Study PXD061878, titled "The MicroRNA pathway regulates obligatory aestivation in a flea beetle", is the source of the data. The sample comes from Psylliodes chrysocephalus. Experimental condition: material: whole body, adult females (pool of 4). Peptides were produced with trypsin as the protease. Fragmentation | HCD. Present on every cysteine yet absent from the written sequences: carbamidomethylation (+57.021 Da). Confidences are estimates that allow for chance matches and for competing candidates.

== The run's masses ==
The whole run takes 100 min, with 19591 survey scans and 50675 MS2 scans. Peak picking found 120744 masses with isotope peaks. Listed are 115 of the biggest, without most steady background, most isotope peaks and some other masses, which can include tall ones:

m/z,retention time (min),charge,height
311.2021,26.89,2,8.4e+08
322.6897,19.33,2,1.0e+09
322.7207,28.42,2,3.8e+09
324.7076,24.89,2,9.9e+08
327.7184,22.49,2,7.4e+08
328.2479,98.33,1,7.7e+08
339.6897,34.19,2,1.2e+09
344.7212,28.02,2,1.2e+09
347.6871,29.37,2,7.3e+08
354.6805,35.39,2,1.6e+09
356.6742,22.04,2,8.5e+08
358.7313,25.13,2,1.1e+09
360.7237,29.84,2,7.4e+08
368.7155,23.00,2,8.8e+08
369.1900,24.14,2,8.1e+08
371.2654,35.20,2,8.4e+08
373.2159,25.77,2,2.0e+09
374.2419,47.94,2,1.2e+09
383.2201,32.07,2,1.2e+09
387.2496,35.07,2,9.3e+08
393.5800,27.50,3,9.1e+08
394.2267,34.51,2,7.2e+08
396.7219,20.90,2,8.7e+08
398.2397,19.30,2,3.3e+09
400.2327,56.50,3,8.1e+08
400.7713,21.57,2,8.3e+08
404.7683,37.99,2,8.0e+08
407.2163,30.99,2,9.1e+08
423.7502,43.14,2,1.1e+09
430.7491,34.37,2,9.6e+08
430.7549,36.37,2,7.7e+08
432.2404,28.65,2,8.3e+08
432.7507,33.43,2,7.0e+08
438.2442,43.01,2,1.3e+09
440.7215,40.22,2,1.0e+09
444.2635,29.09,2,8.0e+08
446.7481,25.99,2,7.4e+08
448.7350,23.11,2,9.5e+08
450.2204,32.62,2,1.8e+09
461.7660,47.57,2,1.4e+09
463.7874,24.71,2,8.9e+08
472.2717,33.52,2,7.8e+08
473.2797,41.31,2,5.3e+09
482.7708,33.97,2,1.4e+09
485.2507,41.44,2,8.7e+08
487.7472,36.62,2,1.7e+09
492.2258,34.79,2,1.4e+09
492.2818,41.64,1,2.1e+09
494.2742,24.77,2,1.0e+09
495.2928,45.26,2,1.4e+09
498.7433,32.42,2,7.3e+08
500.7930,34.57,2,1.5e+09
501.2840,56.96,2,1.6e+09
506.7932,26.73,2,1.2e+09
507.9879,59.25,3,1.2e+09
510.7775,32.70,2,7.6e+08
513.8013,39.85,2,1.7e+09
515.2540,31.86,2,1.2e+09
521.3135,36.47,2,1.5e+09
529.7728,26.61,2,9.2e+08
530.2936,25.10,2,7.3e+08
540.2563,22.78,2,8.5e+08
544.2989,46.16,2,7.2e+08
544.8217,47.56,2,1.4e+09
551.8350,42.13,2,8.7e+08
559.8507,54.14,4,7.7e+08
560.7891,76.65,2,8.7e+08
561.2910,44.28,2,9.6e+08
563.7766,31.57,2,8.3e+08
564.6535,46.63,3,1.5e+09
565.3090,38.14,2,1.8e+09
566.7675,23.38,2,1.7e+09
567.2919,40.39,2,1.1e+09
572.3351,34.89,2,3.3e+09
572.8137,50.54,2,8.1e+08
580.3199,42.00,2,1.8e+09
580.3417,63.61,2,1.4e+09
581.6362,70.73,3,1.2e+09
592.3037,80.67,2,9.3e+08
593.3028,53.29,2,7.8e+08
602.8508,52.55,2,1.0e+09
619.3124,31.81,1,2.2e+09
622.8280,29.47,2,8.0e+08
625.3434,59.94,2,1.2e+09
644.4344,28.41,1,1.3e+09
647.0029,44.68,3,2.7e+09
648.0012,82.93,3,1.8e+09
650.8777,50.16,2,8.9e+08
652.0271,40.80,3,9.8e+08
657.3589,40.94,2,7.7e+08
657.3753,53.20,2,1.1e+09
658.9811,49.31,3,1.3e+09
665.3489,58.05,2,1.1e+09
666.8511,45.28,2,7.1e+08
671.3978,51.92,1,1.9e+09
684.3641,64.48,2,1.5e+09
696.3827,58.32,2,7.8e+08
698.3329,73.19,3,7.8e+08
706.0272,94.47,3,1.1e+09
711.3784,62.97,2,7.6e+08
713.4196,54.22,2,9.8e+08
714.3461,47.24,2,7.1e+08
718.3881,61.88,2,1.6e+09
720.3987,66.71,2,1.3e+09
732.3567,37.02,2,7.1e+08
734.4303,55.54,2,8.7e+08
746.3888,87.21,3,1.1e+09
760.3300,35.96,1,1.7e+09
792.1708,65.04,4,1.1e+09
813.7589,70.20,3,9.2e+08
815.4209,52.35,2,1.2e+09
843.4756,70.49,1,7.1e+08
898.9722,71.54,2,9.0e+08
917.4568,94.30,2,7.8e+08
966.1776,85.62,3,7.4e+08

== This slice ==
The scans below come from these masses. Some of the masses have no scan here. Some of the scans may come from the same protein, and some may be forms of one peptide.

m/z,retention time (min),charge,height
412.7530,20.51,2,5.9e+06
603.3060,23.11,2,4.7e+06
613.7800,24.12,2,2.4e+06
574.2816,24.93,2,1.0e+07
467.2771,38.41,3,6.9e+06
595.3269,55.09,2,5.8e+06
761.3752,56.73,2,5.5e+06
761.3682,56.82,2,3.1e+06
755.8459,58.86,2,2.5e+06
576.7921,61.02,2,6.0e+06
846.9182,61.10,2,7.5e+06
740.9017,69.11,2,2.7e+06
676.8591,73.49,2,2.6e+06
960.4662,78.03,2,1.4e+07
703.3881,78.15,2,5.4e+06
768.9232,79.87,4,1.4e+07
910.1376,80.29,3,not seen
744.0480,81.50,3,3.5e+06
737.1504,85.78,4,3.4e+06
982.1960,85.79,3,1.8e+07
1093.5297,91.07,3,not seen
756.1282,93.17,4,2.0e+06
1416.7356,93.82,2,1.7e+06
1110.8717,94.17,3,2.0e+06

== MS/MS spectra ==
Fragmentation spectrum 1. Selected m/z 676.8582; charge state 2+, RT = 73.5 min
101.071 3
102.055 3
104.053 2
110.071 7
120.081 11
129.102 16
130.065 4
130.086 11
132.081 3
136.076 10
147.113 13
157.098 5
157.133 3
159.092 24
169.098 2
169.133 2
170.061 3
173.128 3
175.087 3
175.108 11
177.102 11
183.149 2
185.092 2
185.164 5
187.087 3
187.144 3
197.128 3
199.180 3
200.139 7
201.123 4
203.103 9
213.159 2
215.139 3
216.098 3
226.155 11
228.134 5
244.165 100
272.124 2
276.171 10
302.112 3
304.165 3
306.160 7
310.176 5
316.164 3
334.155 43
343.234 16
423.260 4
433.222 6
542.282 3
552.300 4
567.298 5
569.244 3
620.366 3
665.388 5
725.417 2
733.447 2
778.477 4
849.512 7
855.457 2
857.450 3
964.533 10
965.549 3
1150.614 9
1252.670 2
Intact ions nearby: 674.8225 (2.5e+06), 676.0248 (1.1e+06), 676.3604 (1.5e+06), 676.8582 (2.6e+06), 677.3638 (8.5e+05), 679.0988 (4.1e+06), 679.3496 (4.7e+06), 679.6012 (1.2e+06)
Best match: TTWDALLEIYK [very strong]
Fragment annotation:
y1: 147.113
y2: 310.176
y3: 423.260
y4: 552.300
y5: 665.388
y6: 778.477
y7: 849.512
y8: 964.533
y9: 1150.614
b2: 203.103
y1-H2O: 129.102
y1-NH3: 130.086
y9-NH3²⁺: 567.298
b2-H2O: 185.092
a2: 175.108
imm(E): 102.055
imm(Y): 136.076
imm(W): 159.092

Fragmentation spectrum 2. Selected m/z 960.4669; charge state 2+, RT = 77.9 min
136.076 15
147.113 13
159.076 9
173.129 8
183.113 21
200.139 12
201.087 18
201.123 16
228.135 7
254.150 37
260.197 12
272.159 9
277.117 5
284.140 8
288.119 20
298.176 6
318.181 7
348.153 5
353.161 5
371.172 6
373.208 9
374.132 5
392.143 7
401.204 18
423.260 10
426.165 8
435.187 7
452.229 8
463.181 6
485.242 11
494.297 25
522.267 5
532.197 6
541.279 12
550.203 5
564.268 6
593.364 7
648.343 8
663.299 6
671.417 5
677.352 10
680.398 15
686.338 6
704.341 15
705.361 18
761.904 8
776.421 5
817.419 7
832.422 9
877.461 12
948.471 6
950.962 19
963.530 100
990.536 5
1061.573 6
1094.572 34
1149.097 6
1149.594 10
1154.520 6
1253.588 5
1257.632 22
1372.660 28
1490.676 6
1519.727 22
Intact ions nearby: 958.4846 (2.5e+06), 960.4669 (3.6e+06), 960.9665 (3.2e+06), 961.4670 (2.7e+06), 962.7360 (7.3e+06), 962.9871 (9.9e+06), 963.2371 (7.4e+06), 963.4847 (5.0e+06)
Best match: LSAEFDYMPWSVAYIK [very strong]
Fragment annotation:
y1: 147.113
y2: 260.197
y3: 423.260
y4: 494.297
y5: 593.364
y6: 680.398
y8: 963.530
y9: 1094.572
y10: 1257.632
y11: 1372.660
y12: 1519.727
b2: 201.123
b3: 272.159
b4: 401.204
b6: 663.299
b2-H2O: 183.113
b3-H2O: 254.150
a2: 173.129
a4: 373.208
SA internal: 159.076
AE internal: 201.087
EF internal: 277.117
PW internal: 284.140
SAE internal: 288.119
AEF internal: 348.153
PWS-H2O internal: 353.161
PWS internal: 371.172
EFD-H2O internal: 374.132
EFD internal: 392.143
FDY internal: 426.165
SAEF internal: 435.187
AEFD internal: 463.181
PWSVA internal: 541.279
PWSVAY internal: 704.341
imm(Y): 136.076

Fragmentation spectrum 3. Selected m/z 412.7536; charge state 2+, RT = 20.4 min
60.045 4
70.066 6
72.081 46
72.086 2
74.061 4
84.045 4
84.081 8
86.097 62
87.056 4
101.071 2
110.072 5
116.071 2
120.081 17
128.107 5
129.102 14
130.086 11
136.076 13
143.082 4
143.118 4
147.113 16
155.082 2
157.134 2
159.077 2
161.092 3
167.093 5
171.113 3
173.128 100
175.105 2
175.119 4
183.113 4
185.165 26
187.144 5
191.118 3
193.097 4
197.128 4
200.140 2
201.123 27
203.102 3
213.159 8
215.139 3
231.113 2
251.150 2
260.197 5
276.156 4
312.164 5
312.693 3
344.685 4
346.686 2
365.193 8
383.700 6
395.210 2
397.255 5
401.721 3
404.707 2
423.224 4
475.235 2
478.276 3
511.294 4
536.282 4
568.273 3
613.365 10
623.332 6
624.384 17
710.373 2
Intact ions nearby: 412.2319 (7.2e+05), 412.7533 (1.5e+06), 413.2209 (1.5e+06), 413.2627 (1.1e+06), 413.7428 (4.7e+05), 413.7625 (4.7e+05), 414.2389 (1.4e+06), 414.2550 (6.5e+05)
Best match: SILNHLK [very strong]
Fragment annotation:
y1: 147.113
y2: 260.197
y3: 397.255
y4: 511.294
y5: 624.384
y5²⁺: 312.693
b2: 201.123
y1-H2O: 129.102
y1-NH3: 130.086
b2-H2O: 183.113
a1: 60.045
a2: 173.128
HL internal: 251.150
LNH internal: 365.193
ILNH internal: 478.276
imm(K-NH3): 84.081
imm(L/I): 86.097
imm(N): 87.056
imm(H): 110.072

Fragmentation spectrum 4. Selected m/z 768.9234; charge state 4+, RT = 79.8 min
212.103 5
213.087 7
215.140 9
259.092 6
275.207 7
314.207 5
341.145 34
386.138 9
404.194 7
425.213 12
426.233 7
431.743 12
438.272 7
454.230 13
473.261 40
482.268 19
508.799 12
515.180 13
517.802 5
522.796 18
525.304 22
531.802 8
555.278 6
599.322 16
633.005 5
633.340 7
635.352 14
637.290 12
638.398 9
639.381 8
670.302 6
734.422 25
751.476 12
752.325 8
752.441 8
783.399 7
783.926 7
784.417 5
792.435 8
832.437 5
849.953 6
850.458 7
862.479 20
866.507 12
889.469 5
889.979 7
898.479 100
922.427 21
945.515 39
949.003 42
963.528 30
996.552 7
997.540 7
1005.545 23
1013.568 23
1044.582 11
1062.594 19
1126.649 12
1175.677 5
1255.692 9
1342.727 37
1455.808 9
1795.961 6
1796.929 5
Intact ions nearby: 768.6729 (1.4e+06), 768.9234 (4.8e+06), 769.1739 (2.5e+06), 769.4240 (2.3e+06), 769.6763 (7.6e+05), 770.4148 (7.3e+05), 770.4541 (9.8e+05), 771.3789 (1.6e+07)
Best match: LSSHPIVQTVLTPDQISEIFDLISYKK as its M+1 isotope [very strong]
Fragment annotation:
y2: 275.207
y3: 438.272
y4: 525.304
y6: 751.476
y7: 866.507
y8: 1013.568
y9: 1126.649
y10: 1255.692
y11: 1342.727
y12: 1455.808
y13²⁺: 792.435
y14²⁺: 849.953
y15: 1795.961
y15²⁺: 898.479
y15³⁺: 599.322
y16²⁺: 949.003
y16³⁺: 633.005
y17²⁺: 1005.545
b4: 425.213
b6: 635.352
b7: 734.422
b8: 862.479
b8²⁺: 431.743
b9: 963.528
b9²⁺: 482.268
b10: 1062.594
b10²⁺: 531.802
b11: 1175.677
y13-NH3²⁺: 783.926
y15-H2O²⁺: 889.469
b9-H2O: 945.515
b9-H2O²⁺: 473.261
b10-H2O: 1044.582
b10-H2O²⁺: 522.796
PD internal: 213.087
LT internal: 215.140
TVL internal: 314.207
PDQ internal: 341.145
PDQI internal: 454.230
PDQISE internal: 670.302
y16³⁺+i: 633.340
y14²⁺+i: 850.458
y15-H2O²⁺+i: 889.979

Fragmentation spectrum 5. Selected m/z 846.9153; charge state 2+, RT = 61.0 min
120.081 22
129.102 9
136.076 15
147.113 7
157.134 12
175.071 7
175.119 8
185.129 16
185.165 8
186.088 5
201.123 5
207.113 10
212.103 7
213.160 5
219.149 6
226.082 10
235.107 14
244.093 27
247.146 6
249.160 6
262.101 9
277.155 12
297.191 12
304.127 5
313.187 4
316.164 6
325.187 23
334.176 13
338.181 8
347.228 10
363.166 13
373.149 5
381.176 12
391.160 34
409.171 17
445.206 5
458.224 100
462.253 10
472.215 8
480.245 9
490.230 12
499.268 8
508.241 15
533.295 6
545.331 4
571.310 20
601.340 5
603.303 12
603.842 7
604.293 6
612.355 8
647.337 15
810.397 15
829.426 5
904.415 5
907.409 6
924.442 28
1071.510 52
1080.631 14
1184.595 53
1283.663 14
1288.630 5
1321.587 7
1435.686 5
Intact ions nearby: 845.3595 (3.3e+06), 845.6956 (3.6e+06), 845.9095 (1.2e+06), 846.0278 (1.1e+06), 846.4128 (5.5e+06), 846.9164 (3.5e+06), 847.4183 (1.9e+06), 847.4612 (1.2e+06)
Best match: SSSFVLFNYNADSIK as its M+1 isotope [very strong]
Fragment annotation:
y1: 147.113
y3: 347.228
y4: 462.253
y5: 533.295
y6: 647.337
y7: 810.397
y8: 924.442
y9: 1071.510
y10: 1184.595
y11: 1283.663
b2: 175.071
b3: 262.101
b4: 409.171
b5: 508.241
y1-H2O: 129.102
y8-NH3: 907.409
b3-H2O: 244.093
b4-H2O: 391.160
b5-H2O: 490.230
a4: 381.176
a5: 480.245
VL-CO internal: 185.165
NA internal: 186.088
SI internal: 201.123
SF-CO internal: 207.113
VL internal: 213.160
FV-CO internal: 219.149
SF internal: 235.107
FV internal: 247.146
SFV-H2O internal: 316.164
SFV internal: 334.176
imm(F): 120.081
imm(Y): 136.076

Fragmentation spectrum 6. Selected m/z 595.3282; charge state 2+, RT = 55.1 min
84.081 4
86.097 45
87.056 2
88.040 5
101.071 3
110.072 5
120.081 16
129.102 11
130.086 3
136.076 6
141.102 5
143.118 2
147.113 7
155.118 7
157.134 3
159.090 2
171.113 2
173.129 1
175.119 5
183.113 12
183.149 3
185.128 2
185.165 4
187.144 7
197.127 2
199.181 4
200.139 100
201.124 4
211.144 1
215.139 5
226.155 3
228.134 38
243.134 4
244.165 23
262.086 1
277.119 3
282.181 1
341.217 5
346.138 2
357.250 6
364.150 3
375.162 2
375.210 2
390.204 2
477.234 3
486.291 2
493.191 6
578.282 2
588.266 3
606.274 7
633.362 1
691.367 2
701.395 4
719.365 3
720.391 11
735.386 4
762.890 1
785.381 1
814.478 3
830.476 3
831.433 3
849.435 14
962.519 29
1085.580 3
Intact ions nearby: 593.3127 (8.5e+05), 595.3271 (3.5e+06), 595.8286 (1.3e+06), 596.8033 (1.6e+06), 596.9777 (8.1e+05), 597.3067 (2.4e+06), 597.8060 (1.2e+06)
Best match: NIIESFELPK [very strong]
Fragment annotation:
y1: 147.113
y2: 244.165
y3: 357.250
y4: 486.291
y5: 633.362
y6: 720.391
y7: 849.435
y8: 962.519
b2: 228.134
b3: 341.217
y1-H2O: 129.102
y1-NH3: 130.086
y2-H2O: 226.155
a1: 87.056
a2: 200.139
LP-CO internal: 183.149
LP internal: 211.144
IE-CO internal: 215.139
IE internal: 243.134
FE internal: 277.119
ESF-H2O internal: 346.138
ESF internal: 364.150
FEL internal: 390.204
IESF internal: 477.234
ESFE internal: 493.191
imm(K-NH3): 84.081
imm(L/I): 86.097
imm(F): 120.081

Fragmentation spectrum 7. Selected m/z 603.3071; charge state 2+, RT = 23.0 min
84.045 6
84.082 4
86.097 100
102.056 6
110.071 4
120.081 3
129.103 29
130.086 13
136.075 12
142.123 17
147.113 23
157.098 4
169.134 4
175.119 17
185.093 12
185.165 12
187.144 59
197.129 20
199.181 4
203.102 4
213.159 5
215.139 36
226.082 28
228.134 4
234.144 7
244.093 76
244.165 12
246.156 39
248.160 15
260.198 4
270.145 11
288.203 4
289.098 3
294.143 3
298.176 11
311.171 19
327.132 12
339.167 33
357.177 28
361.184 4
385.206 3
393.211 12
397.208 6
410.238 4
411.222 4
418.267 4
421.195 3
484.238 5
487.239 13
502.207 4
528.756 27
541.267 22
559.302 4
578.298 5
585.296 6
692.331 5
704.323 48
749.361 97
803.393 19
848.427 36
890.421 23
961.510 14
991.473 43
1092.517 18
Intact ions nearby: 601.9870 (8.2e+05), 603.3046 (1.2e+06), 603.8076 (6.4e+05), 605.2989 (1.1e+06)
Best match: ITTSVYGSYSK [very strong]
Fragment annotation:
y1: 147.113
y2: 234.144
y3: 397.208
y4: 484.238
y5: 541.267
y6: 704.323
y7: 803.393
y8: 890.421
y9: 991.473
y10: 1092.517
b2: 215.139
y1-H2O: 129.103
y1-NH3: 130.086
y9-H2O²⁺: 487.239
b2-H2O: 197.129
b3-H2O: 298.176
b4-H2O: 385.206
a2: 187.144
TT-H2O internal: 185.093
TT internal: 203.102
imm(K-NH3): 84.082
imm(L/I): 86.097
imm(Y): 136.075

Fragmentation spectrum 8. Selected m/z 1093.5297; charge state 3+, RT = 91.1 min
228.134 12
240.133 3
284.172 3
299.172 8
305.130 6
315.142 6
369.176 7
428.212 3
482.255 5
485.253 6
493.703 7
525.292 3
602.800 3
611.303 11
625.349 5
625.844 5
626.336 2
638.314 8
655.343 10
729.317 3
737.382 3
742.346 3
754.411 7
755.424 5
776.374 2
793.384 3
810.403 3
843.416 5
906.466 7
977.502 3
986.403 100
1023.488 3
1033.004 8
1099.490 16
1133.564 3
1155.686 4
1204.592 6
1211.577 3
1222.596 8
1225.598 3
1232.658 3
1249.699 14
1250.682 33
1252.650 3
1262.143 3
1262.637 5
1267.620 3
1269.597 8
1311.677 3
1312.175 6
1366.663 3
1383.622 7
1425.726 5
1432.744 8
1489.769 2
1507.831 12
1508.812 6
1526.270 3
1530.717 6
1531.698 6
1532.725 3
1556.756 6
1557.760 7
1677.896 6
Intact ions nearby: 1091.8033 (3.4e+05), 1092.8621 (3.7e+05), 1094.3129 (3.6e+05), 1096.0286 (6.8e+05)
Best match: YPASVFGAIASSAPIWQFNGLIPCEDFYR as its M+2 isotope [weak]; YPASVFGAIASSAPIWQFN(+0.98)GLIPCEDFYR as its M+1 isotope [very weak]; YPASVFGAIASSAPIWQ(+0.98)FNGLIPCEDFYR as its M+1 isotope [very weak]
Fragment annotation (top candidate):
y3: 485.253
y5: 729.317
y7: 986.403
y7²⁺: 493.703
y8: 1099.490
y10: 1269.597
y11: 1383.622
y12: 1530.717
b8: 793.384
b9: 906.466
b10: 977.502
b13: 1222.596
b15: 1432.744
b12-H2O: 1133.564
b13-H2O: 1204.592
WQ internal: 315.142

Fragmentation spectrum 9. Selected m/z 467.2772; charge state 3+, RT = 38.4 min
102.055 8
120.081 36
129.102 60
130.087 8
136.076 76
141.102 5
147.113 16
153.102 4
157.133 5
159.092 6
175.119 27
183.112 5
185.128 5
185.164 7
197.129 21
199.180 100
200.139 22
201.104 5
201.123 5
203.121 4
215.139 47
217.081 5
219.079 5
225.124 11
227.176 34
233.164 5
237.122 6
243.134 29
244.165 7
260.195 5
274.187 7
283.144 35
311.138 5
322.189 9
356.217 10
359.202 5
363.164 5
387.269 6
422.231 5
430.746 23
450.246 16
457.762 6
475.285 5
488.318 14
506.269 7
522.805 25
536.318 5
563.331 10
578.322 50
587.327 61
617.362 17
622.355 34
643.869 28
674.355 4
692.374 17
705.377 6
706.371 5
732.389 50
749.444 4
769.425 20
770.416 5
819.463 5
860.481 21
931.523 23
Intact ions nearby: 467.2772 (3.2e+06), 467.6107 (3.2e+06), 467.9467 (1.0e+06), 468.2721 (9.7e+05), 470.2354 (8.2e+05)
Best match: LLELAKDETLVR [very strong]
Fragment annotation:
y1: 175.119
y2: 274.187
y3: 387.269
y4: 488.318
y5: 617.362
y6: 732.389
y7: 860.481
y7²⁺: 430.746
y8: 931.523
y9²⁺: 522.805
y10²⁺: 587.327
y11²⁺: 643.869
b2: 227.176
b3: 356.217
y7-NH3²⁺: 422.231
y10-H2O²⁺: 578.322
a2: 199.180
LA-CO internal: 157.133
LA internal: 185.128
TL-H2O internal: 197.129
AK internal: 200.139
TL internal: 215.139
LE-H2O internal: 225.124
LE internal: 243.134
imm(E): 102.055

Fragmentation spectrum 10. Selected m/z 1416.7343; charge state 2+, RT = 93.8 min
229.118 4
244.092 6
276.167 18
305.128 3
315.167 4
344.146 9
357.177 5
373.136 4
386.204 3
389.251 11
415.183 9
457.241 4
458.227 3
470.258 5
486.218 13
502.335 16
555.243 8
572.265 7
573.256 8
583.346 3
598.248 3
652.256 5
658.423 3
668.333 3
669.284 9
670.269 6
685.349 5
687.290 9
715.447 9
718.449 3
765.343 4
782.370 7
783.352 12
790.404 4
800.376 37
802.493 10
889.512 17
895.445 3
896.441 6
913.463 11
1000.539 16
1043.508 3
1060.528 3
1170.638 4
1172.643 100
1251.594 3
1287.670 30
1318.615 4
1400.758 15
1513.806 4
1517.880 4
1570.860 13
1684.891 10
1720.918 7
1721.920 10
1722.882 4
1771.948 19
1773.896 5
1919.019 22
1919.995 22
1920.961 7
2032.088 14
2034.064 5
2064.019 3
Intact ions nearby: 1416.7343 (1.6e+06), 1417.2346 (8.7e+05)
Best match: DIDAASNIIFSNGLLDPWSSGGVLITR as its M+1 isotope [very strong]
Fragment annotation:
y2: 276.167
y3: 389.251
y4: 502.335
y6: 658.423
y7: 715.447
y9: 889.512
y11: 1172.643
y12: 1287.670
y13: 1400.758
y15: 1570.860
y16: 1684.891
y17: 1771.948
y18: 1919.019
y19: 2032.088
b2: 229.118
b3: 344.146
b4: 415.183
b5: 486.218
b6: 573.256
b7: 687.290
b8: 800.376
b9: 913.463
b10: 1060.528
b6-H2O: 555.243
b7-H2O: 669.284
b7-NH3: 670.269
b8-H2O: 782.370
b8-NH3: 783.352
b9-H2O: 895.445
b9-NH3: 896.441
b10-NH3: 1043.508
a5: 458.227
SNI internal: 315.167
ASNI internal: 386.204

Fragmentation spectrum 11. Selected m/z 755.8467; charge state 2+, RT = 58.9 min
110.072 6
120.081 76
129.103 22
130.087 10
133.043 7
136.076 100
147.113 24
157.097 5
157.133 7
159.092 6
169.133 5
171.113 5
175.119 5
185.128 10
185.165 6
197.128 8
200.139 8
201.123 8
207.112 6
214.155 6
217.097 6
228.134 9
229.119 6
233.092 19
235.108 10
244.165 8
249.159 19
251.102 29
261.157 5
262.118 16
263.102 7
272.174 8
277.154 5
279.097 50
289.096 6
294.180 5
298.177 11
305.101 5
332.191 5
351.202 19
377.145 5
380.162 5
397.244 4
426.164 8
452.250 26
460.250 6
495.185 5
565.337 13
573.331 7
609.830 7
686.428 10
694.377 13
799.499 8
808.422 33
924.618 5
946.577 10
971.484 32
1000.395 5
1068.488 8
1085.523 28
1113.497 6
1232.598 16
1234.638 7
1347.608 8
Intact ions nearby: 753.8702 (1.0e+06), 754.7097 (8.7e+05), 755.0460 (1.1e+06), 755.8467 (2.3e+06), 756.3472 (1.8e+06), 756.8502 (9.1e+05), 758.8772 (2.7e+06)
Best match: YDFNYNELTGFK [very strong]
Fragment annotation:
y1: 147.113
y2: 294.180
y3: 351.202
y4: 452.250
y5: 565.337
y6: 694.377
y7: 808.422
y8: 971.484
y9: 1085.523
y10: 1232.598
y11: 1347.608
b2: 279.097
b3: 426.164
y1-H2O: 129.103
y1-NH3: 130.087
y2-NH3: 277.154
y9-NH3: 1068.488
a2: 251.102
DF-CO internal: 235.108
FN internal: 262.118
DF internal: 263.102
DFN internal: 377.145
imm(F): 120.081
imm(Y): 136.076

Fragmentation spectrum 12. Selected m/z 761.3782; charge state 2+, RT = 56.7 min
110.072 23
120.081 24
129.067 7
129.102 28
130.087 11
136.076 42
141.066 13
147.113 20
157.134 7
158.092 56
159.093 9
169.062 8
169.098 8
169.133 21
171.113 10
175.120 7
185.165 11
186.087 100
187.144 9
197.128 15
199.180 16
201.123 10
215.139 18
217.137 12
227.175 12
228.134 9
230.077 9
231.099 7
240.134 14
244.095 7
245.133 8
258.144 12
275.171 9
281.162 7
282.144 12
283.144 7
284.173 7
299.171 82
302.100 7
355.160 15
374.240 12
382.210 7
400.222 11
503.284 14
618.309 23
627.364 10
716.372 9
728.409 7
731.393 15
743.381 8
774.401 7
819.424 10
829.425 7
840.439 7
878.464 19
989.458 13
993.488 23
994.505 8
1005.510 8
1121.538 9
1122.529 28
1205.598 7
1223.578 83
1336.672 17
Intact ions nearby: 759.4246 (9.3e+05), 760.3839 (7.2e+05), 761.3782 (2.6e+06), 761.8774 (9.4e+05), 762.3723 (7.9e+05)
Best match: NAITEDFLDEVQK [very strong]
Fragment annotation:
y1: 147.113
y2: 275.171
y3: 374.240
y4: 503.284
y5: 618.309
y6: 731.393
y7: 878.464
y8: 993.488
y9: 1122.529
y10: 1223.578
y11: 1336.672
b2: 186.087
b3: 299.171
b4: 400.222
y1-H2O: 129.102
y1-NH3: 130.087
y2-NH3: 258.144
b2-NH3: 169.062
b3-H2O: 281.162
b3-NH3: 282.144
b4-H2O: 382.210
a2: 158.092
IT-CO internal: 187.144
IT-H2O internal: 197.128
IT internal: 215.139
VQ internal: 228.134
TE internal: 231.099
imm(F): 120.081

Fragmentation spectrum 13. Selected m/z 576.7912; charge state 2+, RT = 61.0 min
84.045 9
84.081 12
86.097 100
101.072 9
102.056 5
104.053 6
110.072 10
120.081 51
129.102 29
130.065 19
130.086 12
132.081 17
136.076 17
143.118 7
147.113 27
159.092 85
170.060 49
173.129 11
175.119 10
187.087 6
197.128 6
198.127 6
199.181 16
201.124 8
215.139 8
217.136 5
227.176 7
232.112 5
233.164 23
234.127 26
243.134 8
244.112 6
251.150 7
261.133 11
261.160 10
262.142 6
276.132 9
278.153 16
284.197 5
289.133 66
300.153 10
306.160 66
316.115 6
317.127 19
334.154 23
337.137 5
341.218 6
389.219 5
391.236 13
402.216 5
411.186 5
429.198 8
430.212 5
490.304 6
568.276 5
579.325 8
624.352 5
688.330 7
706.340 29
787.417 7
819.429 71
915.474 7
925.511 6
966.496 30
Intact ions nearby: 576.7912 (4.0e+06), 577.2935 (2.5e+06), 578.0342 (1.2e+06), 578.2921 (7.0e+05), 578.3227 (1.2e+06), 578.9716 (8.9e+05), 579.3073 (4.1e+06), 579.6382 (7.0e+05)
Best match: WFLEGELMK [very strong]
Fragment annotation:
y1: 147.113
y2: 278.153
y3: 391.236
y6: 706.340
y7: 819.429
y8: 966.496
b2: 334.154
y1-H2O: 129.102
y1-NH3: 130.086
y6-H2O: 688.330
a2: 306.160
prec-NH3²⁺: 568.276
LE-CO internal: 215.139
FL-CO internal: 233.164
LE internal: 243.134
FL internal: 261.160
LEG internal: 300.153
EGE internal: 316.115
LEGE internal: 429.198
imm(E-H2O): 84.045
imm(K-NH3): 84.081
imm(L/I): 86.097
imm(E): 102.056
imm(M): 104.053
imm(F): 120.081
imm(W): 159.092

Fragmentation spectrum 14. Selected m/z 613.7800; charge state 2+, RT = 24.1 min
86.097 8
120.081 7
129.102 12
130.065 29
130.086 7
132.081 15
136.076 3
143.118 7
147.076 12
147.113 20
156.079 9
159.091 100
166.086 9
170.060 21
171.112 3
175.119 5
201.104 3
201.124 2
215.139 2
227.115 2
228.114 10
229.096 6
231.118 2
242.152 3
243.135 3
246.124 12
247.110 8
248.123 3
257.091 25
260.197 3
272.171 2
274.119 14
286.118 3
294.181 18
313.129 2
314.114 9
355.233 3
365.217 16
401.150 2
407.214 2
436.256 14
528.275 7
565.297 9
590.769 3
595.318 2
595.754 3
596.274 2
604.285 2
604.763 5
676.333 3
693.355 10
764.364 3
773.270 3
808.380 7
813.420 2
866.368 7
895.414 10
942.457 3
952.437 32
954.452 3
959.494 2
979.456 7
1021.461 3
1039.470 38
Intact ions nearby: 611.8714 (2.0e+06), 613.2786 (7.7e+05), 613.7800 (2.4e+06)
Best match: WSGSDQEAAFK as its M+1 isotope [very strong]
Fragment annotation:
y1: 147.113
y2: 294.181
y3: 365.217
y4: 436.256
y5: 565.297
y6: 693.355
y7: 808.380
y8: 895.414
y9: 952.437
y10: 1039.470
b2: 274.119
y1-H2O: 129.102
y1-NH3: 130.086
y6-NH3: 676.333
y10-H2O: 1021.461
b3-H2O: 313.129
b7-NH3: 773.270
a2: 246.124
prec-NH3²⁺: 604.763
imm(F): 120.081
imm(W): 159.091

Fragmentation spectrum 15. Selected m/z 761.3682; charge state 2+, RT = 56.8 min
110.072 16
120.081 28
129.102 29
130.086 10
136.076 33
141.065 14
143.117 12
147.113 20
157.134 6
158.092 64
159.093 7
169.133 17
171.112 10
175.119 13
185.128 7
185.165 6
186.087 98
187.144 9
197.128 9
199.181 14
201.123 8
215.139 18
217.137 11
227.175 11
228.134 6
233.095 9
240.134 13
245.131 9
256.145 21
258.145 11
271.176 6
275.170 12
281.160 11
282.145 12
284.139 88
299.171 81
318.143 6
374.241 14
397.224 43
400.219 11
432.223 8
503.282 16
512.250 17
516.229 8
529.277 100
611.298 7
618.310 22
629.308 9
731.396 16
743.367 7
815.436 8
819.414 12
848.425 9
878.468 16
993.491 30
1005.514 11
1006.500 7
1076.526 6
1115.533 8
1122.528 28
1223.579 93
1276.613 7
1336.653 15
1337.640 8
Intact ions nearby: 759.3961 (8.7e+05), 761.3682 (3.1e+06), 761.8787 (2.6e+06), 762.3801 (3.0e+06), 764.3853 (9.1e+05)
The same precursor as scan 12 and at about the same time. Recurring here: that scan's y4, y5, y6, y7, y8, y9, y10 and y11.
Best match: NAITEDFLDEVQK [strong]
Fragment annotation:
y1: 147.113
y2: 275.170
y3: 374.241
y4: 503.282
y5: 618.310
y6: 731.396
y7: 878.468
y8: 993.491
y9: 1122.528
y10: 1223.579
y11: 1336.653
b2: 186.087
b3: 299.171
b4: 400.219
y1-H2O: 129.102
y1-NH3: 130.086
y2-NH3: 258.145
b3-H2O: 281.160
b3-NH3: 282.145
a2: 158.092
a3: 271.176
AI-CO internal: 157.134
AI internal: 185.128
IT-CO internal: 187.144
IT-H2O internal: 197.128
IT internal: 215.139
VQ internal: 228.134
imm(F): 120.081

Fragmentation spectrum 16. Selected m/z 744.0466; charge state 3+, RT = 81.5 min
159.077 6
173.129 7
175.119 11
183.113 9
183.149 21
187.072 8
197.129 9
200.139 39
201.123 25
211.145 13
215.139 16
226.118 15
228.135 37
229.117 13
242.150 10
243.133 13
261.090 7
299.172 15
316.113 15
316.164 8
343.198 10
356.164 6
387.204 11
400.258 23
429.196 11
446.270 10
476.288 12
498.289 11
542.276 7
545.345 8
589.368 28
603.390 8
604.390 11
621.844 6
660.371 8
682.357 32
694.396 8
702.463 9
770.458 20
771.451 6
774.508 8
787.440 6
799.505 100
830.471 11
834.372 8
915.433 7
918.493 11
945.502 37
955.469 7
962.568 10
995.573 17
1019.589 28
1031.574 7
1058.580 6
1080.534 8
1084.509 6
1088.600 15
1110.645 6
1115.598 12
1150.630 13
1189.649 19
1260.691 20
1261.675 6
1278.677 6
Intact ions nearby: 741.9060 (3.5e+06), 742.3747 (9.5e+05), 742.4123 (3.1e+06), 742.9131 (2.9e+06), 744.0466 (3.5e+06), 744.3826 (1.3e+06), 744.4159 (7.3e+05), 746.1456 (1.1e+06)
Best match: ELMETFTVQMGYPILTVTR as its M+1 isotope [very strong]
Fragment annotation:
y1: 175.119
y4: 476.288
y5: 589.368
y7: 799.505
y7²⁺: 400.258
y8: 962.568
y9: 1019.589
y10: 1150.630
y11: 1278.677
b2: 243.133
b3-H2O: 356.164
b7-H2O: 834.372
a2: 215.139

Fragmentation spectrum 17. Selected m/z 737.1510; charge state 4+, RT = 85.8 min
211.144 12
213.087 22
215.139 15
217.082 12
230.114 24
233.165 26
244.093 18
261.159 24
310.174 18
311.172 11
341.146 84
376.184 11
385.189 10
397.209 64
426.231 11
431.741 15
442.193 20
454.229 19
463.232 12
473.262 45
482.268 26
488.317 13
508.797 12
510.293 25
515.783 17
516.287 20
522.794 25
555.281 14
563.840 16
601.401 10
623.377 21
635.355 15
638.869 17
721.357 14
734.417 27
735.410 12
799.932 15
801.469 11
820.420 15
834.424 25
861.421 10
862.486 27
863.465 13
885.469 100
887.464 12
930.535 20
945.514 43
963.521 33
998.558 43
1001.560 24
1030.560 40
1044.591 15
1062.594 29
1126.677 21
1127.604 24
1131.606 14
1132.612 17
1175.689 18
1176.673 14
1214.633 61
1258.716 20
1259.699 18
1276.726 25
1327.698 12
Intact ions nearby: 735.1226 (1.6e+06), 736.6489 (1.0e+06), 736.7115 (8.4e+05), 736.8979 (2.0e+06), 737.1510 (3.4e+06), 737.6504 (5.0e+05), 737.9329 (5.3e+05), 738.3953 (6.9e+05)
Best match: LSSHPIVQTVLTPDQISEIFDLISYK as its M+2 isotope [very strong]
Fragment annotation:
y2: 310.174
y3: 397.209
y4: 510.293
y5: 623.377
y7: 885.469
y8: 998.558
y9: 1127.604
y10: 1214.633
y11: 1327.698
y14²⁺: 834.424
b6: 635.355
b7: 734.417
b8: 862.486
b8²⁺: 431.741
b9: 963.521
b9²⁺: 482.268
b10: 1062.594
b11: 1175.689
b12: 1276.726
b12²⁺: 638.869
b9-H2O: 945.514
b9-H2O²⁺: 473.262
b10-H2O: 1044.591
b10-H2O²⁺: 522.794
b12-H2O: 1258.716
b12-NH3: 1259.699
b15-H2O²⁺: 799.932
PI internal: 211.144
PD internal: 213.087
LT internal: 215.139
SE internal: 217.082
QT internal: 230.114
IF-CO internal: 233.165
DQ internal: 244.093
IF internal: 261.159
PDQ internal: 341.146
IFD internal: 376.184
TPDQ internal: 442.193
PDQI internal: 454.229

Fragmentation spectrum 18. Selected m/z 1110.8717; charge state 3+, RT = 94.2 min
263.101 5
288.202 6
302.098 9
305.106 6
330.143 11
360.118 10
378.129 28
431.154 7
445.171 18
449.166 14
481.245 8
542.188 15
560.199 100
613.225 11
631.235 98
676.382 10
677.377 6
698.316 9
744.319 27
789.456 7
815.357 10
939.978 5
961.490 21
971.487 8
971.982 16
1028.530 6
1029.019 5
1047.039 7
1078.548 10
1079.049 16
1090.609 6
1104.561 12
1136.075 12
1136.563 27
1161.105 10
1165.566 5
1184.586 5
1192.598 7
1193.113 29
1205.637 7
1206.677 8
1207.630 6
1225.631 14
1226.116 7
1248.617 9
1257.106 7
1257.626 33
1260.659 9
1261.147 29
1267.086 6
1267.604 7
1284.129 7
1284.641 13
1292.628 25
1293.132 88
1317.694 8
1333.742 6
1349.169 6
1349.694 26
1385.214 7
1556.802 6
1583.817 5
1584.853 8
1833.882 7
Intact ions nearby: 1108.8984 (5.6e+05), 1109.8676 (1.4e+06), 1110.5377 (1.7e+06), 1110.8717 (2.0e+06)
Best match: unassigned

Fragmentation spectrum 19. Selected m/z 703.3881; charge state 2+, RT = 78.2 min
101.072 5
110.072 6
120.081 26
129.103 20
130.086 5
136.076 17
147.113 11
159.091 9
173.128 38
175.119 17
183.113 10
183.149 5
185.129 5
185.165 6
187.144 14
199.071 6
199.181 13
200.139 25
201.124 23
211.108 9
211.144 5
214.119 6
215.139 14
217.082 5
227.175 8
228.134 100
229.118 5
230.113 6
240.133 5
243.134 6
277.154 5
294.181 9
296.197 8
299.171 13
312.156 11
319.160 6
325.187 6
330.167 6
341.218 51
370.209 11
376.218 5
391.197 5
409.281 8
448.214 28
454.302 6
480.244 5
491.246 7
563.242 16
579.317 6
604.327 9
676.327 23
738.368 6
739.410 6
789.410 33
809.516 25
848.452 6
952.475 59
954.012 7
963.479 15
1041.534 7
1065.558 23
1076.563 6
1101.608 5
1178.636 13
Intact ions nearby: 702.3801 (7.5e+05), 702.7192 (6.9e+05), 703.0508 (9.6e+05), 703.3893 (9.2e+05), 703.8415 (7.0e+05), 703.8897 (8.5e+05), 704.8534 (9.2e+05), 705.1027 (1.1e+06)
Best match: LNLLYLLDGTDR [very strong]
Fragment annotation:
y1: 175.119
y3: 391.197
y4: 448.214
y5: 563.242
y6: 676.327
y7: 789.410
y8: 952.475
y9: 1065.558
y10: 1178.636
b2: 228.134
b3: 341.218
b4: 454.302
b2-NH3: 211.108
a2: 200.139
TD-H2O internal: 199.071
LL-CO internal: 199.181
LD-CO internal: 201.124
TD internal: 217.082
LL internal: 227.175
LD internal: 229.118
LY internal: 277.154
imm(Y): 136.076

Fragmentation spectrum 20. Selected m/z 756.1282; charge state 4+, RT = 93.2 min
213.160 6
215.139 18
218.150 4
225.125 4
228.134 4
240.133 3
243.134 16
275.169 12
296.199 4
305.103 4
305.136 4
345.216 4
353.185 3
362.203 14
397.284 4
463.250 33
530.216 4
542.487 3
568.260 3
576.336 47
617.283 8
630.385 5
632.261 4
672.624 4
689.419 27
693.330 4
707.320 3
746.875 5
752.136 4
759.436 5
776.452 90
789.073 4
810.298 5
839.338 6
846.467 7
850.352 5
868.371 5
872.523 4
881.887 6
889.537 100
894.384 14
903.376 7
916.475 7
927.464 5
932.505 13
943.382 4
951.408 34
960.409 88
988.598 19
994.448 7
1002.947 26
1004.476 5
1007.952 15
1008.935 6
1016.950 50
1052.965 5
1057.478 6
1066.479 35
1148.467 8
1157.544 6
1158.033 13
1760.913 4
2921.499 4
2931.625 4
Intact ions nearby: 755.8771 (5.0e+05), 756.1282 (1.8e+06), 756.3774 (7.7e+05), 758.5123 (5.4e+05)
Best match: unknown

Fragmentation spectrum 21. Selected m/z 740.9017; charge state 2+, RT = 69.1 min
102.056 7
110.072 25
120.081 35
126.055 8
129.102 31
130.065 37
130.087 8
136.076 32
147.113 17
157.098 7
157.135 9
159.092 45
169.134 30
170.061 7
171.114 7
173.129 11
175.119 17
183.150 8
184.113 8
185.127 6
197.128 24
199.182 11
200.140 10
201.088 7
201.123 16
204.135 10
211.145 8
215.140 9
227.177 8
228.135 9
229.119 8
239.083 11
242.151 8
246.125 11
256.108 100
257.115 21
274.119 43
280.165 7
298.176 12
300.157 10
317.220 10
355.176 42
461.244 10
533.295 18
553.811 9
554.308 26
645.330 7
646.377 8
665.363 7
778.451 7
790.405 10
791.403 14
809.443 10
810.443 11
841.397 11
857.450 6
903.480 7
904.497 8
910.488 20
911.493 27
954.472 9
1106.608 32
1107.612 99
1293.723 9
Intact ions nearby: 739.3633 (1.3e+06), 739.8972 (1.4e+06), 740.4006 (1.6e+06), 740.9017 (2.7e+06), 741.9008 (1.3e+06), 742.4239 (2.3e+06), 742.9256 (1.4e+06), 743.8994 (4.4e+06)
Best match: WSVPVTYITDLGK as its M+2 isotope [very strong]
Fragment annotation:
y1: 147.113
y2: 204.135
y3: 317.220
y5: 533.295
y6: 646.377
y7: 809.443
y8: 910.488
y10: 1106.608
y10²⁺: 553.811
b2: 274.119
y1-H2O: 129.102
y1-NH3: 130.087
b2-H2O: 256.108
b3-H2O: 355.176
a2: 246.125
PVT-H2O internal: 280.165
PVT internal: 298.176
PVTY internal: 461.244
imm(Y): 136.076
imm(W): 159.092
y10²⁺+i: 554.308
y7+i: 810.443
y8+i: 911.493
y10+i: 1107.612

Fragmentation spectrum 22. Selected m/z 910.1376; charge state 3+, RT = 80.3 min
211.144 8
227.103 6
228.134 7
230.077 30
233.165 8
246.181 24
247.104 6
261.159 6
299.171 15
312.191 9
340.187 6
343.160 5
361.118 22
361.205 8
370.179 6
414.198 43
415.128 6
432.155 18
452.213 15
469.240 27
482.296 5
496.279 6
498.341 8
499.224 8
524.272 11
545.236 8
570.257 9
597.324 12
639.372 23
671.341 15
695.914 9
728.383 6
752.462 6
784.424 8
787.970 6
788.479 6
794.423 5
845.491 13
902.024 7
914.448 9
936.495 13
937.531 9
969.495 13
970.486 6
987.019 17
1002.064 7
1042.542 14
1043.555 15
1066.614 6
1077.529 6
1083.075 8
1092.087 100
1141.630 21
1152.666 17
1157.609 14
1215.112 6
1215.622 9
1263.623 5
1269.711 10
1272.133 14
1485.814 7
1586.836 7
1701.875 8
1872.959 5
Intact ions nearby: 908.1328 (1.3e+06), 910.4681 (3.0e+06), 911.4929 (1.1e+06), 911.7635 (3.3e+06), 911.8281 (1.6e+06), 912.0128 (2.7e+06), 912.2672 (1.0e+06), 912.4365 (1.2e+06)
Best match: AINDMPLTGLDTTDKPFLLFYDVK as its M+1 isotope [very strong]
Fragment annotation:
y2: 246.181
y3: 361.205
y4: 524.272
y5: 671.341
y6: 784.424
y9: 1141.630
y10: 1269.711
y12: 1485.814
y13: 1586.836
y14: 1701.875
y16²⁺: 936.495
y17²⁺: 987.019
y18²⁺: 1043.555
y19²⁺: 1092.087
y20²⁺: 1157.609
y21²⁺: 1215.112
y22²⁺: 1272.133
b3: 299.171
b4: 414.198
b5: 545.236
y19-H2O²⁺: 1083.075
y22-NH3²⁺: 1263.623
PL internal: 211.144
IN internal: 228.134
ND internal: 230.077
FL-CO internal: 233.165
FL internal: 261.159
PLT internal: 312.191
IND internal: 343.160
NDM internal: 361.118
PLTGL internal: 482.296
PLTGLD internal: 597.324
y21²⁺+i: 1215.622

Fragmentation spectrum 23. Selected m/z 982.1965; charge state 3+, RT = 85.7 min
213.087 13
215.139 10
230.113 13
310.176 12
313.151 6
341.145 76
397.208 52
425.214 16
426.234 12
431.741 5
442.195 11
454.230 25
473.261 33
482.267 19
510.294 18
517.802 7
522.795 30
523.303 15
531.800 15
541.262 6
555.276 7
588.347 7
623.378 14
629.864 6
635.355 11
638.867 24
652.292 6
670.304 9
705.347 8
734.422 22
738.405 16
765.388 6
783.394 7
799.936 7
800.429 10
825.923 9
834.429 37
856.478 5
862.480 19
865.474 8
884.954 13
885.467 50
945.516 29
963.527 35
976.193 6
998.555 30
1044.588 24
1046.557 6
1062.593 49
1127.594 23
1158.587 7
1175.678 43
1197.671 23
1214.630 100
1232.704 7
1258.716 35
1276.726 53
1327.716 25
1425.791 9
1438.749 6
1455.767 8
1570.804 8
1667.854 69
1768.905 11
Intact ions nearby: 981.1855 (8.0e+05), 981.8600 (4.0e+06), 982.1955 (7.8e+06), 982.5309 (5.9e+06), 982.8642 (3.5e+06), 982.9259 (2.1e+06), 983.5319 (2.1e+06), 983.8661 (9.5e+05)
Best match: LSSHPIVQTVLTPDQISEIFDLISYK as its M+1 isotope [very strong]
Fragment annotation:
y2: 310.176
y3: 397.208
y4: 510.294
y5: 623.378
y6: 738.405
y7: 885.467
y8: 998.555
y9: 1127.594
y10: 1214.630
y11: 1327.716
y12: 1455.767
y13: 1570.804
y14: 1667.854
y14²⁺: 834.429
y15: 1768.905
y15²⁺: 884.954
b4: 425.214
b6: 635.355
b7: 734.422
b8: 862.480
b8²⁺: 431.741
b9: 963.527
b9²⁺: 482.267
b10: 1062.593
b10²⁺: 531.800
b11: 1175.678
b11²⁺: 588.347
b12: 1276.726
b12²⁺: 638.867
b16²⁺: 865.474
y12-NH3: 1438.749
y14-NH3²⁺: 825.923
b9-H2O: 945.516
b9-H2O²⁺: 473.261
b10-H2O: 1044.588
b10-H2O²⁺: 522.795
b12-H2O: 1258.716
b12-H2O²⁺: 629.864
b15-H2O²⁺: 799.936
b15-NH3²⁺: 800.429
b16-H2O²⁺: 856.478
prec-NH3³⁺: 976.193
PD internal: 213.087
LT internal: 215.139
QT internal: 230.113
PDQ internal: 341.145
TPDQ internal: 442.195
PDQI internal: 454.230
PDQIS internal: 541.262
PDQISE internal: 670.304

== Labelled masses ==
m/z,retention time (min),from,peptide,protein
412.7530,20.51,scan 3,SILNHLK,Aminopeptidase (A0A9P0D0I1)
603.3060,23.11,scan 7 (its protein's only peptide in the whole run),ITTSVYGSYSK,Lysosomal Pro-X carboxypeptidase (A0A9P0CR01) (rests on one peptide)
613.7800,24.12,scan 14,WSGSDQEAAFK as its M+1 isotope,Aminopeptidase (A0A9P0D0I1)
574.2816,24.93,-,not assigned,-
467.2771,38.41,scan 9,LLELAKDETLVR,Aminopeptidase (A0A9P0D0I1)
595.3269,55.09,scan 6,NIIESFELPK,Uncharacterized protein (A0A9P0CV56)
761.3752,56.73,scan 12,NAITEDFLDEVQK,Aminopeptidase (A0A9P0D0I1)
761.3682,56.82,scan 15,NAITEDFLDEVQK,Aminopeptidase (A0A9P0D0I1)
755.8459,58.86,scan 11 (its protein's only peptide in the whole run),YDFNYNELTGFK,Choline transporter-like protein (A0A9P0GB09) (rests on one peptide)
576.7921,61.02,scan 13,WFLEGELMK,Ig-like domain-containing protein (A0A9P0DAI8)
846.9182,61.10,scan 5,SSSFVLFNYNADSIK as its M+1 isotope,Aminopeptidase (A0A9P0D0I1)
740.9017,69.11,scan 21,WSVPVTYITDLGK as its M+2 isotope,Aminopeptidase (A0A9P0D0I1)
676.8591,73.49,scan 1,TTWDALLEIYK,Aminopeptidase (A0A9P0D0I1)
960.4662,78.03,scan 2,LSAEFDYMPWSVAYIK,Aminopeptidase (A0A9P0D0I1)
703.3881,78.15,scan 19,LNLLYLLDGTDR,Uncharacterized protein (A0A9P0CV56)
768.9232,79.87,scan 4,LSSHPIVQTVLTPDQISEIFDLISYKK as its M+1 isotope,Aminopeptidase (A0A9P0D0I1)
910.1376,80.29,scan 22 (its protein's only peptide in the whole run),AINDMPLTGLDTTDKPFLLFYDVK as its M+1 isotope,Choline transporter-like protein (A0A9P0GB09) (rests on one peptide)
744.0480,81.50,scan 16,ELMETFTVQMGYPILTVTR as its M+1 isotope,Aminopeptidase (A0A9P0D0I1)
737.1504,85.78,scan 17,LSSHPIVQTVLTPDQISEIFDLISYK as its M+2 isotope,Aminopeptidase (A0A9P0D0I1)
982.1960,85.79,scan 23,LSSHPIVQTVLTPDQISEIFDLISYK as its M+1 isotope,Aminopeptidase (A0A9P0D0I1)
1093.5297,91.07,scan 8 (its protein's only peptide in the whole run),YPASVFGAIASSAPIWQFNGLIPCEDFYR as its M+2 isotope (uncertain),Lysosomal Pro-X carboxypeptidase (A0A9P0CR01) (rests on one peptide)
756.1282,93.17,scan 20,not assigned,-
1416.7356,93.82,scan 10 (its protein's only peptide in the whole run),DIDAASNIIFSNGLLDPWSSGGVLITR as its M+1 isotope,Lysosomal Pro-X carboxypeptidase (A0A9P0CR01) (rests on one peptide)
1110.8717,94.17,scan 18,not assigned,-

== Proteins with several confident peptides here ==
- Scans 1, 2, 3, 4, 5, 9, 12, 14, 15, 16, 17, 21 and 23: 11 peptides of Aminopeptidase (PSYICH_LOCUS8966, A0A9P0D0I1). These scans cover residues 417-443, 475-487, 497-515, 546-573, 645-660, 663-680, 762-772 and 799-810 of its 921 residues.
- Scans 6 and 19: 2 peptides of Uncharacterized protein (PSYICH_LOCUS6088, A0A9P0CV56). These scans cover residues 48-59 and 362-371 of its 497 residues.
- Scans 7, 8 and 10: 3 peptides of Lysosomal Pro-X carboxypeptidase (PSYICH_LOCUS5281, A0A9P0CR01). These scans cover residues 170-209 and 394-420 of its 478 residues.
- Scans 11 and 22: 2 peptides of Choline transporter-like protein (PSYICH_LOCUS3684, A0A9P0GB09). These scans cover residues 71-94 and 131-142 of its 661 residues.